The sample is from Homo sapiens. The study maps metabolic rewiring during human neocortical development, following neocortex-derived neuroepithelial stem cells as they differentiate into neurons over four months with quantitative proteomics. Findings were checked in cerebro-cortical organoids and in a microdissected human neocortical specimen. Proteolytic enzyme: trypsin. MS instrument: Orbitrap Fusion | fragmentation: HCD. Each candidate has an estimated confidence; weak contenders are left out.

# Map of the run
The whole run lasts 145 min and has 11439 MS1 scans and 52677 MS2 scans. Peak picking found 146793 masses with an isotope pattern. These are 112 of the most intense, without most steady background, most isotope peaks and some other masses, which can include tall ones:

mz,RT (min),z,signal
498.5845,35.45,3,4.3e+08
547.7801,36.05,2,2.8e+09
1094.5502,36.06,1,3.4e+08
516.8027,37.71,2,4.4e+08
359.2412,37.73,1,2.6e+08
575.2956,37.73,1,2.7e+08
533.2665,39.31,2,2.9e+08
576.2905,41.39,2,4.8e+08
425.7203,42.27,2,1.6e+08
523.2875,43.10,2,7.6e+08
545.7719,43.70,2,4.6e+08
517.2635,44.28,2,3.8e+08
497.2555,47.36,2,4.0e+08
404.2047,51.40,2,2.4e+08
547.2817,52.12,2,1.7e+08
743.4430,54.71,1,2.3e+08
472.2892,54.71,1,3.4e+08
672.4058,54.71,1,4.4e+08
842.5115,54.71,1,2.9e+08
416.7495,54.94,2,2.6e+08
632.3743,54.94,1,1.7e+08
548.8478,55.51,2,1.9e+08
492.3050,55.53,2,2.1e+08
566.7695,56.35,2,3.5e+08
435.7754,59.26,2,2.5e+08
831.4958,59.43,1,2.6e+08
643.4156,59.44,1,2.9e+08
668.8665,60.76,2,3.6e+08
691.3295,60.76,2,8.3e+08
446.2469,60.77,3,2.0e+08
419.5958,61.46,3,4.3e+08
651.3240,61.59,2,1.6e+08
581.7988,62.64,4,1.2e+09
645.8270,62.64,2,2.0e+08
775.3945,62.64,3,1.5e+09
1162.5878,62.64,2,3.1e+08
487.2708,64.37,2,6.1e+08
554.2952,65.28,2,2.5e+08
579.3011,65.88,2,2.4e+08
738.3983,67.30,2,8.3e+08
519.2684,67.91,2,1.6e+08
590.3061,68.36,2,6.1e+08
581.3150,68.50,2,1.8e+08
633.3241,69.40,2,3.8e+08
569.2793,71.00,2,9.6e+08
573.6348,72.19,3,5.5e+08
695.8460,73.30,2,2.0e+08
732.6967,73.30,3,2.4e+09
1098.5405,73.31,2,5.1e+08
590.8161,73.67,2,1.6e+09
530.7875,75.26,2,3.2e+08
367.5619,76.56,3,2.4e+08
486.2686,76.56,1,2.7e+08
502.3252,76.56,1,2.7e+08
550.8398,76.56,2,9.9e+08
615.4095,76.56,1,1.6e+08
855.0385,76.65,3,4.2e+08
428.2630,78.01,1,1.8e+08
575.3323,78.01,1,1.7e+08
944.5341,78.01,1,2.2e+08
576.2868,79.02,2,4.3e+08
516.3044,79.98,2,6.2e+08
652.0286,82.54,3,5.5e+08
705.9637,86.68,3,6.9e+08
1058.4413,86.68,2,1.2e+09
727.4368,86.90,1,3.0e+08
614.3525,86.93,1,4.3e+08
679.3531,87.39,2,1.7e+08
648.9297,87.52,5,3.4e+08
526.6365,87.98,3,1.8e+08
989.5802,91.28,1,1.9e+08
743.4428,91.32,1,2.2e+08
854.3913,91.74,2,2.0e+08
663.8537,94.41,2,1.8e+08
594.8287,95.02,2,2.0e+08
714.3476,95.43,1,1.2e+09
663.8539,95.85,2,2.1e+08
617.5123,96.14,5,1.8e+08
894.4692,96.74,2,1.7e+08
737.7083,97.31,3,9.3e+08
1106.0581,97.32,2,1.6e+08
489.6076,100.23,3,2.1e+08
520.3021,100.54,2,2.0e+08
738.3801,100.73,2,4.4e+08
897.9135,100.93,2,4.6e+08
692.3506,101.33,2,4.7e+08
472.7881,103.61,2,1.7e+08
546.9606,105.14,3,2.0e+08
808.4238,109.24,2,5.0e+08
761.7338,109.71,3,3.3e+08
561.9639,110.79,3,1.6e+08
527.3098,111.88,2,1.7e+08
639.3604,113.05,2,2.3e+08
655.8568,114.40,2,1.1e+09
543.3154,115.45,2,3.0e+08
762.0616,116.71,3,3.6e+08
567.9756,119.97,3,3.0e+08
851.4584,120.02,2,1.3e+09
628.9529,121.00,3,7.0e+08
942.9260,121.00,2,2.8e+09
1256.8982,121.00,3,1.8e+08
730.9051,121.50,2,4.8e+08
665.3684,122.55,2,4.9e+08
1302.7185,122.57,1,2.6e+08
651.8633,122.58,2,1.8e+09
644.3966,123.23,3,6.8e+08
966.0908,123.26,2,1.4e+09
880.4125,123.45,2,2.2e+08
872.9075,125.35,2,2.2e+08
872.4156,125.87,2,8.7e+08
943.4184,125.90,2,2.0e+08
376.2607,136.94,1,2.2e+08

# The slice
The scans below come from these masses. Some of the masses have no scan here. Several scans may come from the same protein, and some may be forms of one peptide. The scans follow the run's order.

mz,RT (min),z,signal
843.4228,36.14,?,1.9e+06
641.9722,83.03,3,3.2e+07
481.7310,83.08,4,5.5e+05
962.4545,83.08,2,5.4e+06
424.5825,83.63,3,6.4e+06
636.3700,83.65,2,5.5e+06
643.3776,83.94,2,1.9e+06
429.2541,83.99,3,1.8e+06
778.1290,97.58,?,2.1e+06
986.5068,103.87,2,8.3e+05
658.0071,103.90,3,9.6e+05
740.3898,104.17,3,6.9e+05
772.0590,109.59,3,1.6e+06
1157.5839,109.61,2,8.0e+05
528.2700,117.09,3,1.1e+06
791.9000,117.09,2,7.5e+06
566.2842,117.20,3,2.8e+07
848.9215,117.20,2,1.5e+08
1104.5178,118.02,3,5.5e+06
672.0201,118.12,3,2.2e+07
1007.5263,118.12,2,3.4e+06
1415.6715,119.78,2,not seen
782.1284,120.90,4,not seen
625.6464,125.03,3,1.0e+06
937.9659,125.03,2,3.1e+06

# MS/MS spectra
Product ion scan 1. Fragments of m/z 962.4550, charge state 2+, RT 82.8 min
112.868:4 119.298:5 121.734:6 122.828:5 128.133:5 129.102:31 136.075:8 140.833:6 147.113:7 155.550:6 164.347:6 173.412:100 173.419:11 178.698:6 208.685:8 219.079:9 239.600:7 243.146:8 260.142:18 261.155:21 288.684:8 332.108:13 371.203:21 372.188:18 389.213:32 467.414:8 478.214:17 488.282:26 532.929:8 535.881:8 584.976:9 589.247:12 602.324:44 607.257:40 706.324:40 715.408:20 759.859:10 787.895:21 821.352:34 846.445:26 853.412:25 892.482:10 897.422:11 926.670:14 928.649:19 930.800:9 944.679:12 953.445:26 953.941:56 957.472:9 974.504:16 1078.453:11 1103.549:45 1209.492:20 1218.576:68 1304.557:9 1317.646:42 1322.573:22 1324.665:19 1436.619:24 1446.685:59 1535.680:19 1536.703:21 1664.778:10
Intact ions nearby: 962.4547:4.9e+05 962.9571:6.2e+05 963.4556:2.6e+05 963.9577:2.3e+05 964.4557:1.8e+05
Annotation: {"147.113": "y1 +K", "261.155": "y2 +N", "389.213": "y3 +Q", "488.282": "y4 +V", "602.324": "y5 +N", "715.408": "y6 +L", "846.445": "y7 +M", "974.504": "y8 +Q", "1103.549": "y9 +E", "1218.576": "y10 +D", "1317.646": "y11 +V", "1446.685": "y12 +E", "787.895": "y13^2 +K", "853.412": "y14^2 +M", "219.079": "b2 +MS", "478.214": "b4 +MK", "607.257": "b5 +E", "706.324": "b6 +V", "821.352": "b7 +D", "1078.453": "b9 +EQ", "1209.492": "b10 +M", "1322.573": "b11 +L", "1436.619": "b12 +N", "1535.680": "b13 +V", "129.102": "y1-H2O", "243.146": "y2-H2O", "371.203": "y3-H2O", "372.188": "y3-NH3", "957.472": "y8-NH3", "332.108": "b3-H2O", "589.247": "b5-H2O", "1304.557": "b11-H2O", "953.445": "p-H2O^2", "953.941": "p-NH3^2", "260.142": "MK internal"}
Call: MSMKEVDEQMLNVQNK - 99%

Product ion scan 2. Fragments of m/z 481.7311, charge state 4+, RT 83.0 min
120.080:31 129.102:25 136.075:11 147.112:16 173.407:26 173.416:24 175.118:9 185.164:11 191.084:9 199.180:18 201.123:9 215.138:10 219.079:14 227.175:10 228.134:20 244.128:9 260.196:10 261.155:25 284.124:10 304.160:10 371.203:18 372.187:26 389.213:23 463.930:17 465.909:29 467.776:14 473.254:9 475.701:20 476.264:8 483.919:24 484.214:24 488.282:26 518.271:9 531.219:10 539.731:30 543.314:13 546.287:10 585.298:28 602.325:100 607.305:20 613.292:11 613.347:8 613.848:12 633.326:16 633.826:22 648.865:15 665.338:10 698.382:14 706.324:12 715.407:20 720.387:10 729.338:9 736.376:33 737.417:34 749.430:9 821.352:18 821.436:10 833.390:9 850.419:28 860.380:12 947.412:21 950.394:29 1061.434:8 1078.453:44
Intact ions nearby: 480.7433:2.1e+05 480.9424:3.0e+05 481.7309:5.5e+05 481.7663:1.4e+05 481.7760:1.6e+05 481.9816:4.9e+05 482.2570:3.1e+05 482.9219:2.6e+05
The same neutral mass as scan 1, at another charge and at about the same time. Recurring here: that scan's b7, b9, y1, y2, y3, y4, y5 and y6.
Annotation: {"147.112": "y1 +K", "261.155": "y2 +N", "389.213": "y3 +Q", "488.282": "y4 +V", "602.325": "y5 +N", "715.407": "y6 +L", "219.079": "b2 +MS", "706.324": "b6", "821.352": "b7 +D", "950.394": "b8 +E", "475.701": "b8^2", "1078.453": "b9 +Q", "539.731": "b9^2", "129.102": "y1-H2O", "244.128": "y2-NH3", "371.203": "y3-H2O", "372.187": "y3-NH3", "585.298": "y5-NH3", "698.382": "y6-NH3", "1061.434": "b9-NH3", "531.219": "b9-NH3^2", "191.084": "a2", "228.134": "LN internal"}
Call: MSMKEVDEQMLNVQNK - 99%

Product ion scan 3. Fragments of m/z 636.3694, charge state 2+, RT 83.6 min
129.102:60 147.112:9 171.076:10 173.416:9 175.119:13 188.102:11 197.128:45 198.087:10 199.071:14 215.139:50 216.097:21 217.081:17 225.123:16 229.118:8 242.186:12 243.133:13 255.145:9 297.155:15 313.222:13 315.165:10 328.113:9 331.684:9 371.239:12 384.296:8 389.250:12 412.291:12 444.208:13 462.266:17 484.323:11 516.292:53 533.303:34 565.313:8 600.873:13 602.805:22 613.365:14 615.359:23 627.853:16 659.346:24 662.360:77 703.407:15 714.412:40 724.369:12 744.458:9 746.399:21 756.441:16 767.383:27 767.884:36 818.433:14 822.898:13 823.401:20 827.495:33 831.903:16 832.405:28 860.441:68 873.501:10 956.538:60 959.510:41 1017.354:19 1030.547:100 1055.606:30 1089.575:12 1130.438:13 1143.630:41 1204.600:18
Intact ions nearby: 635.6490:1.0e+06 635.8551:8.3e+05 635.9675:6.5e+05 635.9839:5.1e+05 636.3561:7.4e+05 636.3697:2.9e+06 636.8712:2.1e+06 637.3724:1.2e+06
Annotation: {"175.119": "y1 +R", "516.292": "y4 +PFP", "615.359": "y5 +V", "746.399": "y6 +M", "860.441": "y7 +N", "959.510": "y8 +V", "1030.547": "y9 +A", "1143.630": "y10 +L", "242.186": "b2 +KL", "313.222": "b3 +A", "412.291": "b4 +V", "756.441": "b7 +NMV", "255.145": "y2-NH3", "384.296": "a4", "627.853": "p-NH3^2"}
Call: KLAVNMVPFPR - 99%
Further peaks fit a co-eluting peptide: NTVEITELPVR, 2+, precursor 635.86. Ions: b2 216.097, b3 315.165, y3 371.239, b4 444.208, y4 484.323, y5 613.365, y6 714.412, y7 827.495, y8 956.538, y9 1055.606

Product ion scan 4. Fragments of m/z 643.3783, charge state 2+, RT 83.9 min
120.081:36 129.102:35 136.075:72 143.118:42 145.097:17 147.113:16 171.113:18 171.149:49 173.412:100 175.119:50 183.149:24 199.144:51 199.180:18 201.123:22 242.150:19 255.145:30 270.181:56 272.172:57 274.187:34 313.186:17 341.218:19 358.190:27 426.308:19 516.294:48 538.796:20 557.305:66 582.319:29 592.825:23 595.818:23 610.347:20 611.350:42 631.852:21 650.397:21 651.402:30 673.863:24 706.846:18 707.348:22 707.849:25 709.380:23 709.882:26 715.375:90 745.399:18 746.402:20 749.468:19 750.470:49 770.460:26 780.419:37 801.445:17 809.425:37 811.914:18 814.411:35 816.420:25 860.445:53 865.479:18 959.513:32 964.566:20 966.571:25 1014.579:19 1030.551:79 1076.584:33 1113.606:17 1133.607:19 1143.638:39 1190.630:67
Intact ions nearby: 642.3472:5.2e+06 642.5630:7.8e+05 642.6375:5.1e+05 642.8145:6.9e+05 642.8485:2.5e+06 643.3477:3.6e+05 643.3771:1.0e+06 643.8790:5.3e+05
Against scan 3, this peptide measures about 14.02 Da heavier. Recurring here: scan 3's y1, y4, y6, y7, y8, y9 and y10. Moved by the same mass: that scan's b4 to 426.308, b7 to 770.460.
Annotation: {"175.119": "y1 +R", "272.172": "y2 +P", "516.294": "y4 +PF", "746.402": "y6 +MV", "860.445": "y7 +N", "959.513": "y8 +V", "1030.551": "y9 +A", "1143.638": "y10 +L", "426.308": "b4", "770.460": "b7 +NMV", "1014.579": "b9 +PF", "255.145": "y2-NH3", "120.081": "Imm-F"}
Call: K[Methyl]LAVNMVPFPR - 90%

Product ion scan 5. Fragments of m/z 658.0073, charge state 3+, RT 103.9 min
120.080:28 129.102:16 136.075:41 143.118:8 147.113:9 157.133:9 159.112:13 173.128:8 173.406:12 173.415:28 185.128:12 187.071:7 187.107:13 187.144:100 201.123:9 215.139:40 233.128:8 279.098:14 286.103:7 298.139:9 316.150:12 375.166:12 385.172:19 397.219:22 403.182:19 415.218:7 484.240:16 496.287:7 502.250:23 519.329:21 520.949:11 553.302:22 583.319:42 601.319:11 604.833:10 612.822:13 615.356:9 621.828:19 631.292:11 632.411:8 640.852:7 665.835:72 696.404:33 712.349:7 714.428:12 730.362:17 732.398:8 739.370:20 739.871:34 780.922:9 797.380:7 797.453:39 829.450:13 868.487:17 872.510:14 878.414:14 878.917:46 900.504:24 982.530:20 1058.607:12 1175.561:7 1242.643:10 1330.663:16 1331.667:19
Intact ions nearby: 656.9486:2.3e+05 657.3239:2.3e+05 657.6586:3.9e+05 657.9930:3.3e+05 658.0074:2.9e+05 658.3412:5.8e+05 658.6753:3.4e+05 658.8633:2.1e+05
Annotation: {"397.219": "y3 +HQL", "496.287": "y4 +V", "583.319": "y5 +S", "696.404": "y6 +L", "797.453": "y7 +T", "868.487": "y8 +A", "982.530": "y9 +N", "1242.643": "y11 +PY", "621.828": "y11^2", "187.107": "b2 +VS", "403.182": "b4 +DT", "502.250": "b5 +V", "601.319": "b6 +V", "730.362": "b7 +E", "1175.561": "b11", "612.822": "y11-H2O^2", "385.172": "b4-H2O", "484.240": "b5-H2O", "712.349": "b7-H2O", "159.112": "a2", "298.139": "DTV-H2O internal", "316.150": "DTV internal", "375.166": "PYN internal", "415.218": "DTVV internal", "136.075": "Imm-Y"}
Call: VSDTVVEPYNATLSVHQL - 99%

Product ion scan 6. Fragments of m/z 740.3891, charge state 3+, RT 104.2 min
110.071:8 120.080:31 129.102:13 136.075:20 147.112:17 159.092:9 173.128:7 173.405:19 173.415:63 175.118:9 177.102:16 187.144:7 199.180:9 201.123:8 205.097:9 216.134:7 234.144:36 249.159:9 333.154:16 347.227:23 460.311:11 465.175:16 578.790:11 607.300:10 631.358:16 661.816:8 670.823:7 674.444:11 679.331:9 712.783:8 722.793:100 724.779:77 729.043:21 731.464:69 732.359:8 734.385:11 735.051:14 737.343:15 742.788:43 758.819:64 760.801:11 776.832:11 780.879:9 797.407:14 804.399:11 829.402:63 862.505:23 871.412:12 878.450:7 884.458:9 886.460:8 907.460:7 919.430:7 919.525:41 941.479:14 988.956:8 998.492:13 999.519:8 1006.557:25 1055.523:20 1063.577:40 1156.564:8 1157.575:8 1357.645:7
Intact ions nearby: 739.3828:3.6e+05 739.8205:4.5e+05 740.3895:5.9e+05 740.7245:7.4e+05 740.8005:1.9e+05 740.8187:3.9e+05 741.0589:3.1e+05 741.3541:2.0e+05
Annotation: {"147.112": "y1 +K", "234.144": "y2 +S", "347.227": "y3 +I", "460.311": "y4 +L", "674.444": "y6 +TL", "731.464": "y7 +G", "862.505": "y8 +M", "919.525": "y9 +G", "1006.557": "y10 +S", "1063.577": "y11 +G", "205.097": "b2 +GF", "333.154": "b3 +Q", "884.458": "b8", "941.479": "b9 +G", "1055.523": "b11 +GG", "1156.564": "b12 +T", "578.790": "b12^2", "607.300": "b13^2 +G", "1357.645": "b15 +SG", "679.331": "b15^2", "129.102": "y1-H2O", "216.134": "y2-H2O", "878.450": "y19-H2O^2", "999.519": "y21-NH3^2", "871.412": "b19-H2O^2", "177.102": "a2", "734.385": "p-H2O^3", "173.128": "SL-CO internal", "201.123": "SL internal", "110.071": "Imm-H", "120.080": "Imm-F", "1157.575": "b12 isotope"}
Call: GFQLTHSLGGGTGSGMGTLLISK - 50% or GFQLTHSLGGGTGSGMGTLLLSK - 50%

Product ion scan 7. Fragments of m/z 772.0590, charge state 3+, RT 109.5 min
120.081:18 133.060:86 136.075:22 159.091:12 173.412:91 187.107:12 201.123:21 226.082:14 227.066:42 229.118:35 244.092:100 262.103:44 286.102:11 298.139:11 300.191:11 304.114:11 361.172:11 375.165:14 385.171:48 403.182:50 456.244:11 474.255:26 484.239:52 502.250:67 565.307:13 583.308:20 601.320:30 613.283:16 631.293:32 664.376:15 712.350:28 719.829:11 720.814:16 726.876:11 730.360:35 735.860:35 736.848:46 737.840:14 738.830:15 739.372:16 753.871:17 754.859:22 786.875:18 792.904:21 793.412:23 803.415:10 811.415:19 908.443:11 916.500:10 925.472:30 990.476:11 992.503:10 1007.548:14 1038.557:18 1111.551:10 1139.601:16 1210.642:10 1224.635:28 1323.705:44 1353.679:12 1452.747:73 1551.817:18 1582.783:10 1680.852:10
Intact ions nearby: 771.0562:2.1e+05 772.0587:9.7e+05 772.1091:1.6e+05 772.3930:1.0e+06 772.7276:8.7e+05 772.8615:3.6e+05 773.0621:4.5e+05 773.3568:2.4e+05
Relative to scan 5, this peptide measures about 342.16 Da heavier. Recurring here: scan 5's b2, b4, b5, b6 and b7. Shifted by that mass: scan 5's y3 to 739.372 (y6 here), y5 to 925.472 (y8 here), y6 to 1038.557 (y9 here), y7 to 1139.601 (y10 here), y8 to 1210.642 (y11 here).
Annotation: {"133.060": "y1 +N", "262.103": "y2 +E", "361.172": "y3 +V", "474.255": "y4 +L", "739.372": "y6 +HQ", "925.472": "y8 +SV", "1038.557": "y9 +L", "1139.601": "y10 +T", "1210.642": "y11 +A", "792.904": "y14^2 +PYN", "187.107": "b2 +VS", "403.182": "b4 +DT", "502.250": "b5 +V", "601.320": "b6 +V", "730.360": "b7 +E", "990.476": "b9 +PY", "244.092": "y2-H2O", "456.244": "y4-H2O", "908.443": "y8-NH3", "735.860": "y13-NH3^2", "385.171": "b4-H2O", "484.239": "b5-H2O", "583.308": "b6-H2O", "712.350": "b7-H2O", "201.123": "TV internal", "229.118": "VE internal", "286.102": "SDT-H2O internal", "300.191": "TVV internal", "304.114": "SDT internal", "375.165": "PYN internal", "136.075": "Imm-Y", "793.412": "y14^2 isotope"}
Call: VSDTVVEPYNATLSVHQLVEN - 99%

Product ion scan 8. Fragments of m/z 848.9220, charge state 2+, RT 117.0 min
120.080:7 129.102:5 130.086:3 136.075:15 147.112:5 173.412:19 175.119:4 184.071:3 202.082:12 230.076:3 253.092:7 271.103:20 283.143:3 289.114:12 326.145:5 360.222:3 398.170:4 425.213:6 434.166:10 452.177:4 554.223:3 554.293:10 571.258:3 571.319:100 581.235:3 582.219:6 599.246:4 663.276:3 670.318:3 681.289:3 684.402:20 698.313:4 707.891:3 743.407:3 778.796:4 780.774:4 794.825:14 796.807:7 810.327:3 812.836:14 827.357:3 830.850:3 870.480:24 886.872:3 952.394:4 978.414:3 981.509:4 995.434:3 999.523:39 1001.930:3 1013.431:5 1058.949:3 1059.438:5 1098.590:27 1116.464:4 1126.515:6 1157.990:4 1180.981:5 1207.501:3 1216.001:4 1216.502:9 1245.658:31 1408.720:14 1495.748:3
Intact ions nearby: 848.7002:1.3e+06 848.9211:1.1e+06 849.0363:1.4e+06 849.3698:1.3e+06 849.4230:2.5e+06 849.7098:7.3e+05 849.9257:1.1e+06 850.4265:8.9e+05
Annotation: {"147.112": "y1 +K", "360.222": "y3 +NV", "571.319": "y5 +PN", "684.402": "y6 +I", "870.480": "y7 +W", "999.523": "y8 +E", "1098.590": "y9 +V", "1245.658": "y10 +F", "1408.720": "y11 +Y", "1495.748": "y12 +S", "202.082": "b2 +NS", "289.114": "b3 +S", "452.177": "b4 +Y", "599.246": "b5 +F", "698.313": "b6 +V", "827.357": "b7 +E", "1013.431": "b8 +W", "1126.515": "b9 +I", "129.102": "y1-H2O", "130.086": "y1-NH3", "554.293": "y5-NH3", "981.509": "y8-H2O", "184.071": "b2-H2O", "271.103": "b3-H2O", "434.166": "b4-H2O", "581.235": "b5-H2O", "582.219": "b5-NH3", "681.289": "b6-NH3", "810.327": "b7-NH3", "670.318": "a6", "326.145": "PNN internal", "398.170": "SYF internal", "425.213": "PNNV internal", "120.080": "Imm-F", "136.075": "Imm-Y"}
Call: NSSYFVEWIPNNVK - 99%

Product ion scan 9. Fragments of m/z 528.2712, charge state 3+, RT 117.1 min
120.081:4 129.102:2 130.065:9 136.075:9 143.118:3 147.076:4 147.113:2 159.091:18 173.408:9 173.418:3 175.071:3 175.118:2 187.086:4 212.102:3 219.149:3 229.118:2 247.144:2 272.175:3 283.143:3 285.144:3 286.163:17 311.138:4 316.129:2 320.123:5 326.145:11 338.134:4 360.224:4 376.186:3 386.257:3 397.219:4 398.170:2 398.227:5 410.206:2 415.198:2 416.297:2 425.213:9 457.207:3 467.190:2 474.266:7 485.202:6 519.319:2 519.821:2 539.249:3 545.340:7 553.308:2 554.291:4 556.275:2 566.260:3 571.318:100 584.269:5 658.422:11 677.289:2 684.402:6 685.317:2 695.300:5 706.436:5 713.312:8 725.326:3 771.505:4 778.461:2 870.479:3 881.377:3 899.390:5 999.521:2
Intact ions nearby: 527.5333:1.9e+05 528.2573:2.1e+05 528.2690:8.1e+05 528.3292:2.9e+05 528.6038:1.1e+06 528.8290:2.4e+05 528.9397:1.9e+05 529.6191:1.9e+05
Against scan 8, the neutral mass is about 114.04 Da lighter. The peaks in common include scan 8's y1, y3, y5, y6, y7 and y8. Shifted by that mass: scan 8's b3 to 175.071 (b2 here), b4 to 338.134 (b3 here), b5 to 485.202 (b4 here), b6 to 584.269 (b5 here), b7 to 713.312 (b6 here).
Annotation: {"147.113": "y1 +K", "360.224": "y3 +NV", "474.266": "y4 +N", "571.318": "y5 +P", "286.163": "y5^2", "684.402": "y6 +I", "870.479": "y7 +W", "999.521": "y8 +E", "175.071": "b2 +SS", "338.134": "b3 +Y", "485.202": "b4 +F", "584.269": "b5 +V", "713.312": "b6 +E", "899.390": "b7 +W", "129.102": "y1-H2O", "554.291": "y5-NH3", "320.123": "b3-H2O", "467.190": "b4-H2O", "566.260": "b5-H2O", "695.300": "b6-H2O", "881.377": "b7-H2O", "147.076": "a2", "457.207": "a4", "556.275": "a5", "685.317": "a6", "212.102": "PN internal", "219.149": "FV-CO internal", "229.118": "VE internal", "247.144": "FV internal", "283.143": "YF-CO internal", "311.138": "YF internal", "316.129": "EW internal", "326.145": "PNN internal", "376.186": "FVE internal", "398.170": "SYF internal", "410.206": "YFV internal", "415.198": "VEW internal", "425.213": "PNNV internal", "539.249": "YFVE internal", "120.081": "Imm-F", "136.075": "Imm-Y", "159.091": "Imm-W"}
Call: SSYFVEWIPNNVK - 99%

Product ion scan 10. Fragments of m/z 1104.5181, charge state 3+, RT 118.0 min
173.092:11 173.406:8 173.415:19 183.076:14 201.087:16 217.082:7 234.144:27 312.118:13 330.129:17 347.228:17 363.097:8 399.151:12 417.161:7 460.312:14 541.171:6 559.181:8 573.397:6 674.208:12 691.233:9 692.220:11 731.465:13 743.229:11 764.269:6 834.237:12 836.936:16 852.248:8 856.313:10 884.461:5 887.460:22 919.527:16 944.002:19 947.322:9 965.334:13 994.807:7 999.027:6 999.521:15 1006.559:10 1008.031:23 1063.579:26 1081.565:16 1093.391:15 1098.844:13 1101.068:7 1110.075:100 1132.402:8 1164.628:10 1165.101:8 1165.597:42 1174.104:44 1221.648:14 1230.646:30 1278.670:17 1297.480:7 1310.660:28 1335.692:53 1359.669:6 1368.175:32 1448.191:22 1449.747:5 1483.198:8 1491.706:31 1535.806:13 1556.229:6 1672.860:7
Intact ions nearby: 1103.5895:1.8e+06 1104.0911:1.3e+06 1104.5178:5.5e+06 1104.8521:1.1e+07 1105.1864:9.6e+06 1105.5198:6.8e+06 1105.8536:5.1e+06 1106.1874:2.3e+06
Annotation: {"234.144": "y2 +SK", "347.228": "y3 +I", "460.312": "y4 +L", "573.397": "y5 +L", "731.465": "y7 +GT", "919.527": "y9 +GM", "1006.559": "y10 +S", "1063.579": "y11 +G", "1164.628": "y12 +T", "1221.648": "y13 +G", "1278.670": "y14 +G", "1335.692": "y15 +G", "1535.806": "y17 +SL", "1672.860": "y18 +H", "836.936": "y18^2", "887.460": "y19^2 +T", "944.002": "y20^2 +L", "1008.031": "y21^2 +Q", "1081.565": "y22^2 +F", "1110.075": "y23^2 +G", "1174.104": "y24^2 +Q", "1230.646": "y25^2 +L", "1310.660": "y26^2 +C[Carbamidomethyl]", "1368.175": "y27^2 +D", "1448.191": "y28^2 +C[Carbamidomethyl]", "1491.706": "y29^2 +S", "994.807": "y29^3", "1556.229": "y30^2 +E", "201.087": "b2 +EA", "330.129": "b3 +E", "417.161": "b4 +S", "692.220": "b6 +C[Carbamidomethyl]D", "852.248": "b7 +C[Carbamidomethyl]", "965.334": "b8 +L", "1093.391": "b9 +Q", "1297.480": "b11 +GF", "999.027": "y21-H2O^2", "999.521": "y21-NH3^2", "1101.068": "y23-H2O^2", "1165.101": "y24-H2O^2", "1165.597": "y24-NH3^2", "1359.669": "y27-NH3^2", "1483.198": "y29-NH3^2", "183.076": "b2-H2O", "312.118": "b3-H2O", "399.151": "b4-H2O", "559.181": "b5-H2O", "674.208": "b6-H2O", "834.237": "b7-H2O", "947.322": "b8-H2O", "1132.402": "b10-H2O", "173.092": "a2", "1098.844": "p-NH3^3", "217.082": "ES internal", "363.097": "SC[Carbamidomethyl]D internal"}
Call: EAESC[Carbamidomethyl]DC[Carbamidomethyl]LQGFQLTHSLGGGTGSGMGTLLISK - 70% or EAESC[Carbamidomethyl]DC[Carbamidomethyl]LQGFQLTHSLGGGTGSGMGTLLLSK - 25%

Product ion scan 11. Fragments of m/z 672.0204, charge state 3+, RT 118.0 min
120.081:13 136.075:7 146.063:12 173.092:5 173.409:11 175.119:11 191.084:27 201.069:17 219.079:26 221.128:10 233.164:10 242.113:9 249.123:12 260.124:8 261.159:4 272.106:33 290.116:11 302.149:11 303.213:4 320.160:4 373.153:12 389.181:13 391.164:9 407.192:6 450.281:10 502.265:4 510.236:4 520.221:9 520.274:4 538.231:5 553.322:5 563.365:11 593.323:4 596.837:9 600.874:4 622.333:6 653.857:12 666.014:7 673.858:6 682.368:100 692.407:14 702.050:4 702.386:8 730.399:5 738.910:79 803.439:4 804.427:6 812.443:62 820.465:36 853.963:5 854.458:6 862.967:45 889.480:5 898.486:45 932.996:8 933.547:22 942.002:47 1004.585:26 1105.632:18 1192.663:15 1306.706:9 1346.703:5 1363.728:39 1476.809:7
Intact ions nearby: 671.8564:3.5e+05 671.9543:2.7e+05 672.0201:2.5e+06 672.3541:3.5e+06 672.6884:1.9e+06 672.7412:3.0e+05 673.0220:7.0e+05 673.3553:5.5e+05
Annotation: {"175.119": "y1 +R", "303.213": "y2 +K", "450.281": "y3 +F", "563.365": "y4 +L", "692.407": "y5 +E", "820.465": "y6 +Q", "933.547": "y7 +I", "1004.585": "y8 +A", "1105.632": "y9 +T", "553.322": "y9^2", "1192.663": "y10 +S", "596.837": "y10^2", "1306.706": "y11 +N", "653.857": "y11^2", "1363.728": "y12 +G", "682.368": "y12^2", "1476.809": "y13 +I", "738.910": "y13^2", "812.443": "y14^2 +F", "862.967": "y15^2 +T", "898.486": "y16^2 +A", "942.002": "y17^2 +S", "219.079": "b2 +MS", "290.116": "b3 +A", "391.164": "b4 +T", "538.231": "b5 +F", "803.439": "y6-NH3", "1346.703": "y12-NH3", "673.858": "y12-NH3^2", "730.399": "y13-NH3^2", "853.963": "y15-H2O^2", "854.458": "y15-NH3^2", "889.480": "y16-H2O^2", "932.996": "y17-H2O^2", "201.069": "b2-H2O", "272.106": "b3-H2O", "373.153": "b4-H2O", "520.221": "b5-H2O", "191.084": "a2", "510.236": "a5", "666.014": "p-H2O^3", "173.092": "AT internal", "221.128": "TF-CO internal", "233.164": "FI-CO internal", "242.113": "SAT-H2O internal", "249.123": "TF internal", "260.124": "SAT internal", "261.159": "FI internal", "302.149": "ATF-H2O internal", "320.160": "ATF internal", "407.192": "SATF internal", "120.081": "Imm-F"}
Call: MSATFIGNSTAIQELFKR - 99%

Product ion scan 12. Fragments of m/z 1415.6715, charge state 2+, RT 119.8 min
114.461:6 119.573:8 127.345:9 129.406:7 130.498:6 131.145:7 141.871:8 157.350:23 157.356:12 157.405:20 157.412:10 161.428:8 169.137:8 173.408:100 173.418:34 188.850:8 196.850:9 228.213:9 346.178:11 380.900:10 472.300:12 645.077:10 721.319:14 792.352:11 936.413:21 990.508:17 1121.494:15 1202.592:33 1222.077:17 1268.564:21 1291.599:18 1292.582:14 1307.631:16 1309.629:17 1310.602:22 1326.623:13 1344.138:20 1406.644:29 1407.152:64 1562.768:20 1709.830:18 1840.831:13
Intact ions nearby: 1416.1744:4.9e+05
Annotation: {"721.319": "y6", "792.352": "y7 +A", "936.413": "y9 +SG", "1121.494": "y11 +GQ", "1268.564": "y12 +F", "1840.831": "y17", "990.508": "b9", "1202.592": "b11 +PD", "1562.768": "b14 +NFV", "1709.830": "b15 +F", "1406.644": "p-H2O^2", "1407.152": "p-NH3^2"}
Call: SGPFGQIFRPDNFVFGQSGAGNNW[Dioxidation]AK - 35% or anything else - 65%

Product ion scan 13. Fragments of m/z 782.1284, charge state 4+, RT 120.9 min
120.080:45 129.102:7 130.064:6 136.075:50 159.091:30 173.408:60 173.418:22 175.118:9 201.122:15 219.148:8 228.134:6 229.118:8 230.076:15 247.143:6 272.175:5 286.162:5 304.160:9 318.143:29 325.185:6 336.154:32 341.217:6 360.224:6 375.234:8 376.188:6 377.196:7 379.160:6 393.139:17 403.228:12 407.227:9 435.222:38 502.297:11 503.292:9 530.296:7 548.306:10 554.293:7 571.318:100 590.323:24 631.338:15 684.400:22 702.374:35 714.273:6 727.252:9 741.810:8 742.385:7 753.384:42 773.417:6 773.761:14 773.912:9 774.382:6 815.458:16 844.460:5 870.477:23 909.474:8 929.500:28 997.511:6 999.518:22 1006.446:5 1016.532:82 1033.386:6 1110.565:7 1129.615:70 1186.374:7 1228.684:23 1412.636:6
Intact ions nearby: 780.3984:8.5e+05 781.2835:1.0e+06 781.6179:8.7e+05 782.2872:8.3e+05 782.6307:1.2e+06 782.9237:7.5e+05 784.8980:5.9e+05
Annotation: {"360.224": "y3 +NVK", "571.318": "y5 +PN", "286.162": "y5^2", "684.400": "y6 +I", "870.477": "y7 +W", "999.518": "y8 +E", "229.118": "b2 +EV", "129.102": "y1-H2O", "554.293": "y5-NH3", "714.273": "b6-H2O", "1412.636": "b12-NH3", "201.122": "a2", "325.185": "IPN internal", "376.188": "FVE internal", "120.080": "Imm-F", "136.075": "Imm-Y", "159.091": "Imm-W"}
Call: EVDEQMLN[Deamidated]VQNKNSSYFVEWIPNNVK - 20% or EVDEQMLNVQNKN[Deamidated]SSYFVEWIPNNVK - 15% or EVDEQMLNVQN[Deamidated]KNSSYFVEWIPNNVK - 15% or anything else - 50%

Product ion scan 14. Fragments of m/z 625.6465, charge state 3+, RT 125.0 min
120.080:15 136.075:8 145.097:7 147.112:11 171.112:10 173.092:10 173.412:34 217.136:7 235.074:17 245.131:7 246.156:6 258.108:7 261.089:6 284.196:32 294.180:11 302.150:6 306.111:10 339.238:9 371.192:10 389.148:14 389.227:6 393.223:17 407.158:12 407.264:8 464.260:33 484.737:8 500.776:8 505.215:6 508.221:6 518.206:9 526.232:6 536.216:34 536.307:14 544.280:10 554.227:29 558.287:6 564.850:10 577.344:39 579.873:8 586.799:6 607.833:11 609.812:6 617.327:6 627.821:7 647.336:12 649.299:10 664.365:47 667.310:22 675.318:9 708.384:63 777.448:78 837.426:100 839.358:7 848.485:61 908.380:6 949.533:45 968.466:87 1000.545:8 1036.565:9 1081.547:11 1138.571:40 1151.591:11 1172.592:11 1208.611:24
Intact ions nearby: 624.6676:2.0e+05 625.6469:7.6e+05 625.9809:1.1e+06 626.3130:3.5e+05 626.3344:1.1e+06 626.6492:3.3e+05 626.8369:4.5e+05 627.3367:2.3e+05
Annotation: {"147.112": "y1 +K", "294.180": "y2 +F", "407.264": "y3 +L", "536.307": "y4 +E", "664.365": "y5 +Q", "777.448": "y6 +I", "389.227": "y6^2", "848.485": "y7 +A", "949.533": "y8 +T", "1036.565": "y9 +S", "1151.591": "y10 +N[Deamidated]", "1208.611": "y11 +G", "235.074": "b2 +M[Oxidation]S", "306.111": "b3 +A", "407.158": "b4 +T", "554.227": "b5 +F", "667.310": "b6 +I", "839.358": "b8 +GN[Deamidated]", "647.336": "y5-NH3", "389.148": "b4-H2O", "536.216": "b5-H2O", "649.299": "b6-H2O", "908.380": "b9-H2O", "526.232": "a5", "145.097": "AT-CO internal", "171.112": "IG internal", "173.092": "AT internal", "258.108": "QE internal", "371.192": "IQE internal", "120.080": "Imm-F"}
Call: M[Oxidation]SATFIGN[Deamidated]STAIQELFK - 98%

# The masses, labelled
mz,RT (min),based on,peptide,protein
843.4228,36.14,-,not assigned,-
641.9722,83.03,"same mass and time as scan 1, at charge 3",MSMKEVDEQMLNVQNK,TUBB4B (or a close relative)
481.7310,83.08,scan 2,MSMKEVDEQMLNVQNK,TUBB4B (or a close relative)
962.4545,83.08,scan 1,MSMKEVDEQMLNVQNK,TUBB4B (or a close relative)
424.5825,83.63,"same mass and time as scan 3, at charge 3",KLAVNMVPFPR,TUBB4B (or a close relative)
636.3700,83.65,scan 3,KLAVNMVPFPR,TUBB4B (or a close relative)
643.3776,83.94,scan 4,K[Methyl]LAVNMVPFPR,TUBB4B (or a close relative)
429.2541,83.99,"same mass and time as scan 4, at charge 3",K[Methyl]LAVNMVPFPR,TUBB4B (or a close relative)
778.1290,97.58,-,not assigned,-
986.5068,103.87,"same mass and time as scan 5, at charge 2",VSDTVVEPYNATLSVHQL,TUBB4B (or a close relative)
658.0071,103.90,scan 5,VSDTVVEPYNATLSVHQL,TUBB4B (or a close relative)
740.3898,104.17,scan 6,GFQLTHSLGGGTGSGMGTLLISK (I or L uncertain),TUBB4B (or a close relative)
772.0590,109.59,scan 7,VSDTVVEPYNATLSVHQLVEN,TUBB4B (or a close relative)
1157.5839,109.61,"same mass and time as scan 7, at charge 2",VSDTVVEPYNATLSVHQLVEN,TUBB4B (or a close relative)
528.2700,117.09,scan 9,SSYFVEWIPNNVK,TUBB4B (or a close relative)
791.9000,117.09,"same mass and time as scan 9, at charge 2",SSYFVEWIPNNVK,TUBB4B (or a close relative)
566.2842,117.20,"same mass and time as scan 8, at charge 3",NSSYFVEWIPNNVK,TUBB4B (or a close relative)
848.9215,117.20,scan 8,NSSYFVEWIPNNVK,TUBB4B (or a close relative)
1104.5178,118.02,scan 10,EAESC[Carbamidomethyl]DC[Carbamidomethyl]LQGFQLTHSLGGGTGSGMGTLLISK (I or L uncertain),TUBB4B (or a close relative)
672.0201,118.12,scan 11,MSATFIGNSTAIQELFKR,TUBB4B (or a close relative)
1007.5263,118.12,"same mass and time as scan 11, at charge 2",MSATFIGNSTAIQELFKR,TUBB4B (or a close relative)
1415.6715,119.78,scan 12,SGPFGQIFRPDNFVFGQSGAGNNW[Dioxidation]AK (only a guess),"TUBB4B (or a close relative), if the peptide is right"
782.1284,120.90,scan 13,EVDEQMLN[Deamidated]VQNKNSSYFVEWIPNNVK (only a guess),"TUBB4B (or a close relative), if the peptide is right"
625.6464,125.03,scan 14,M[Oxidation]SATFIGN[Deamidated]STAIQELFK,TUBB4B (or a close relative)
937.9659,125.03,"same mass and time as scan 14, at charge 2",M[Oxidation]SATFIGN[Deamidated]STAIQELFK,TUBB4B (or a close relative)

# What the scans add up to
- Scans 1, 2, 3, 4, 5, 6, 7, 8, 9, 10, 11 and 14: 10 peptides of Tubulin beta-4B chain (TUBB4B, P68371). These scans cover residues 123-154, 175-195, 252-262, 321-350 and 363-380 of its 445 residues. Each could also come from a close relative. Scans 12 and 13 may belong here too.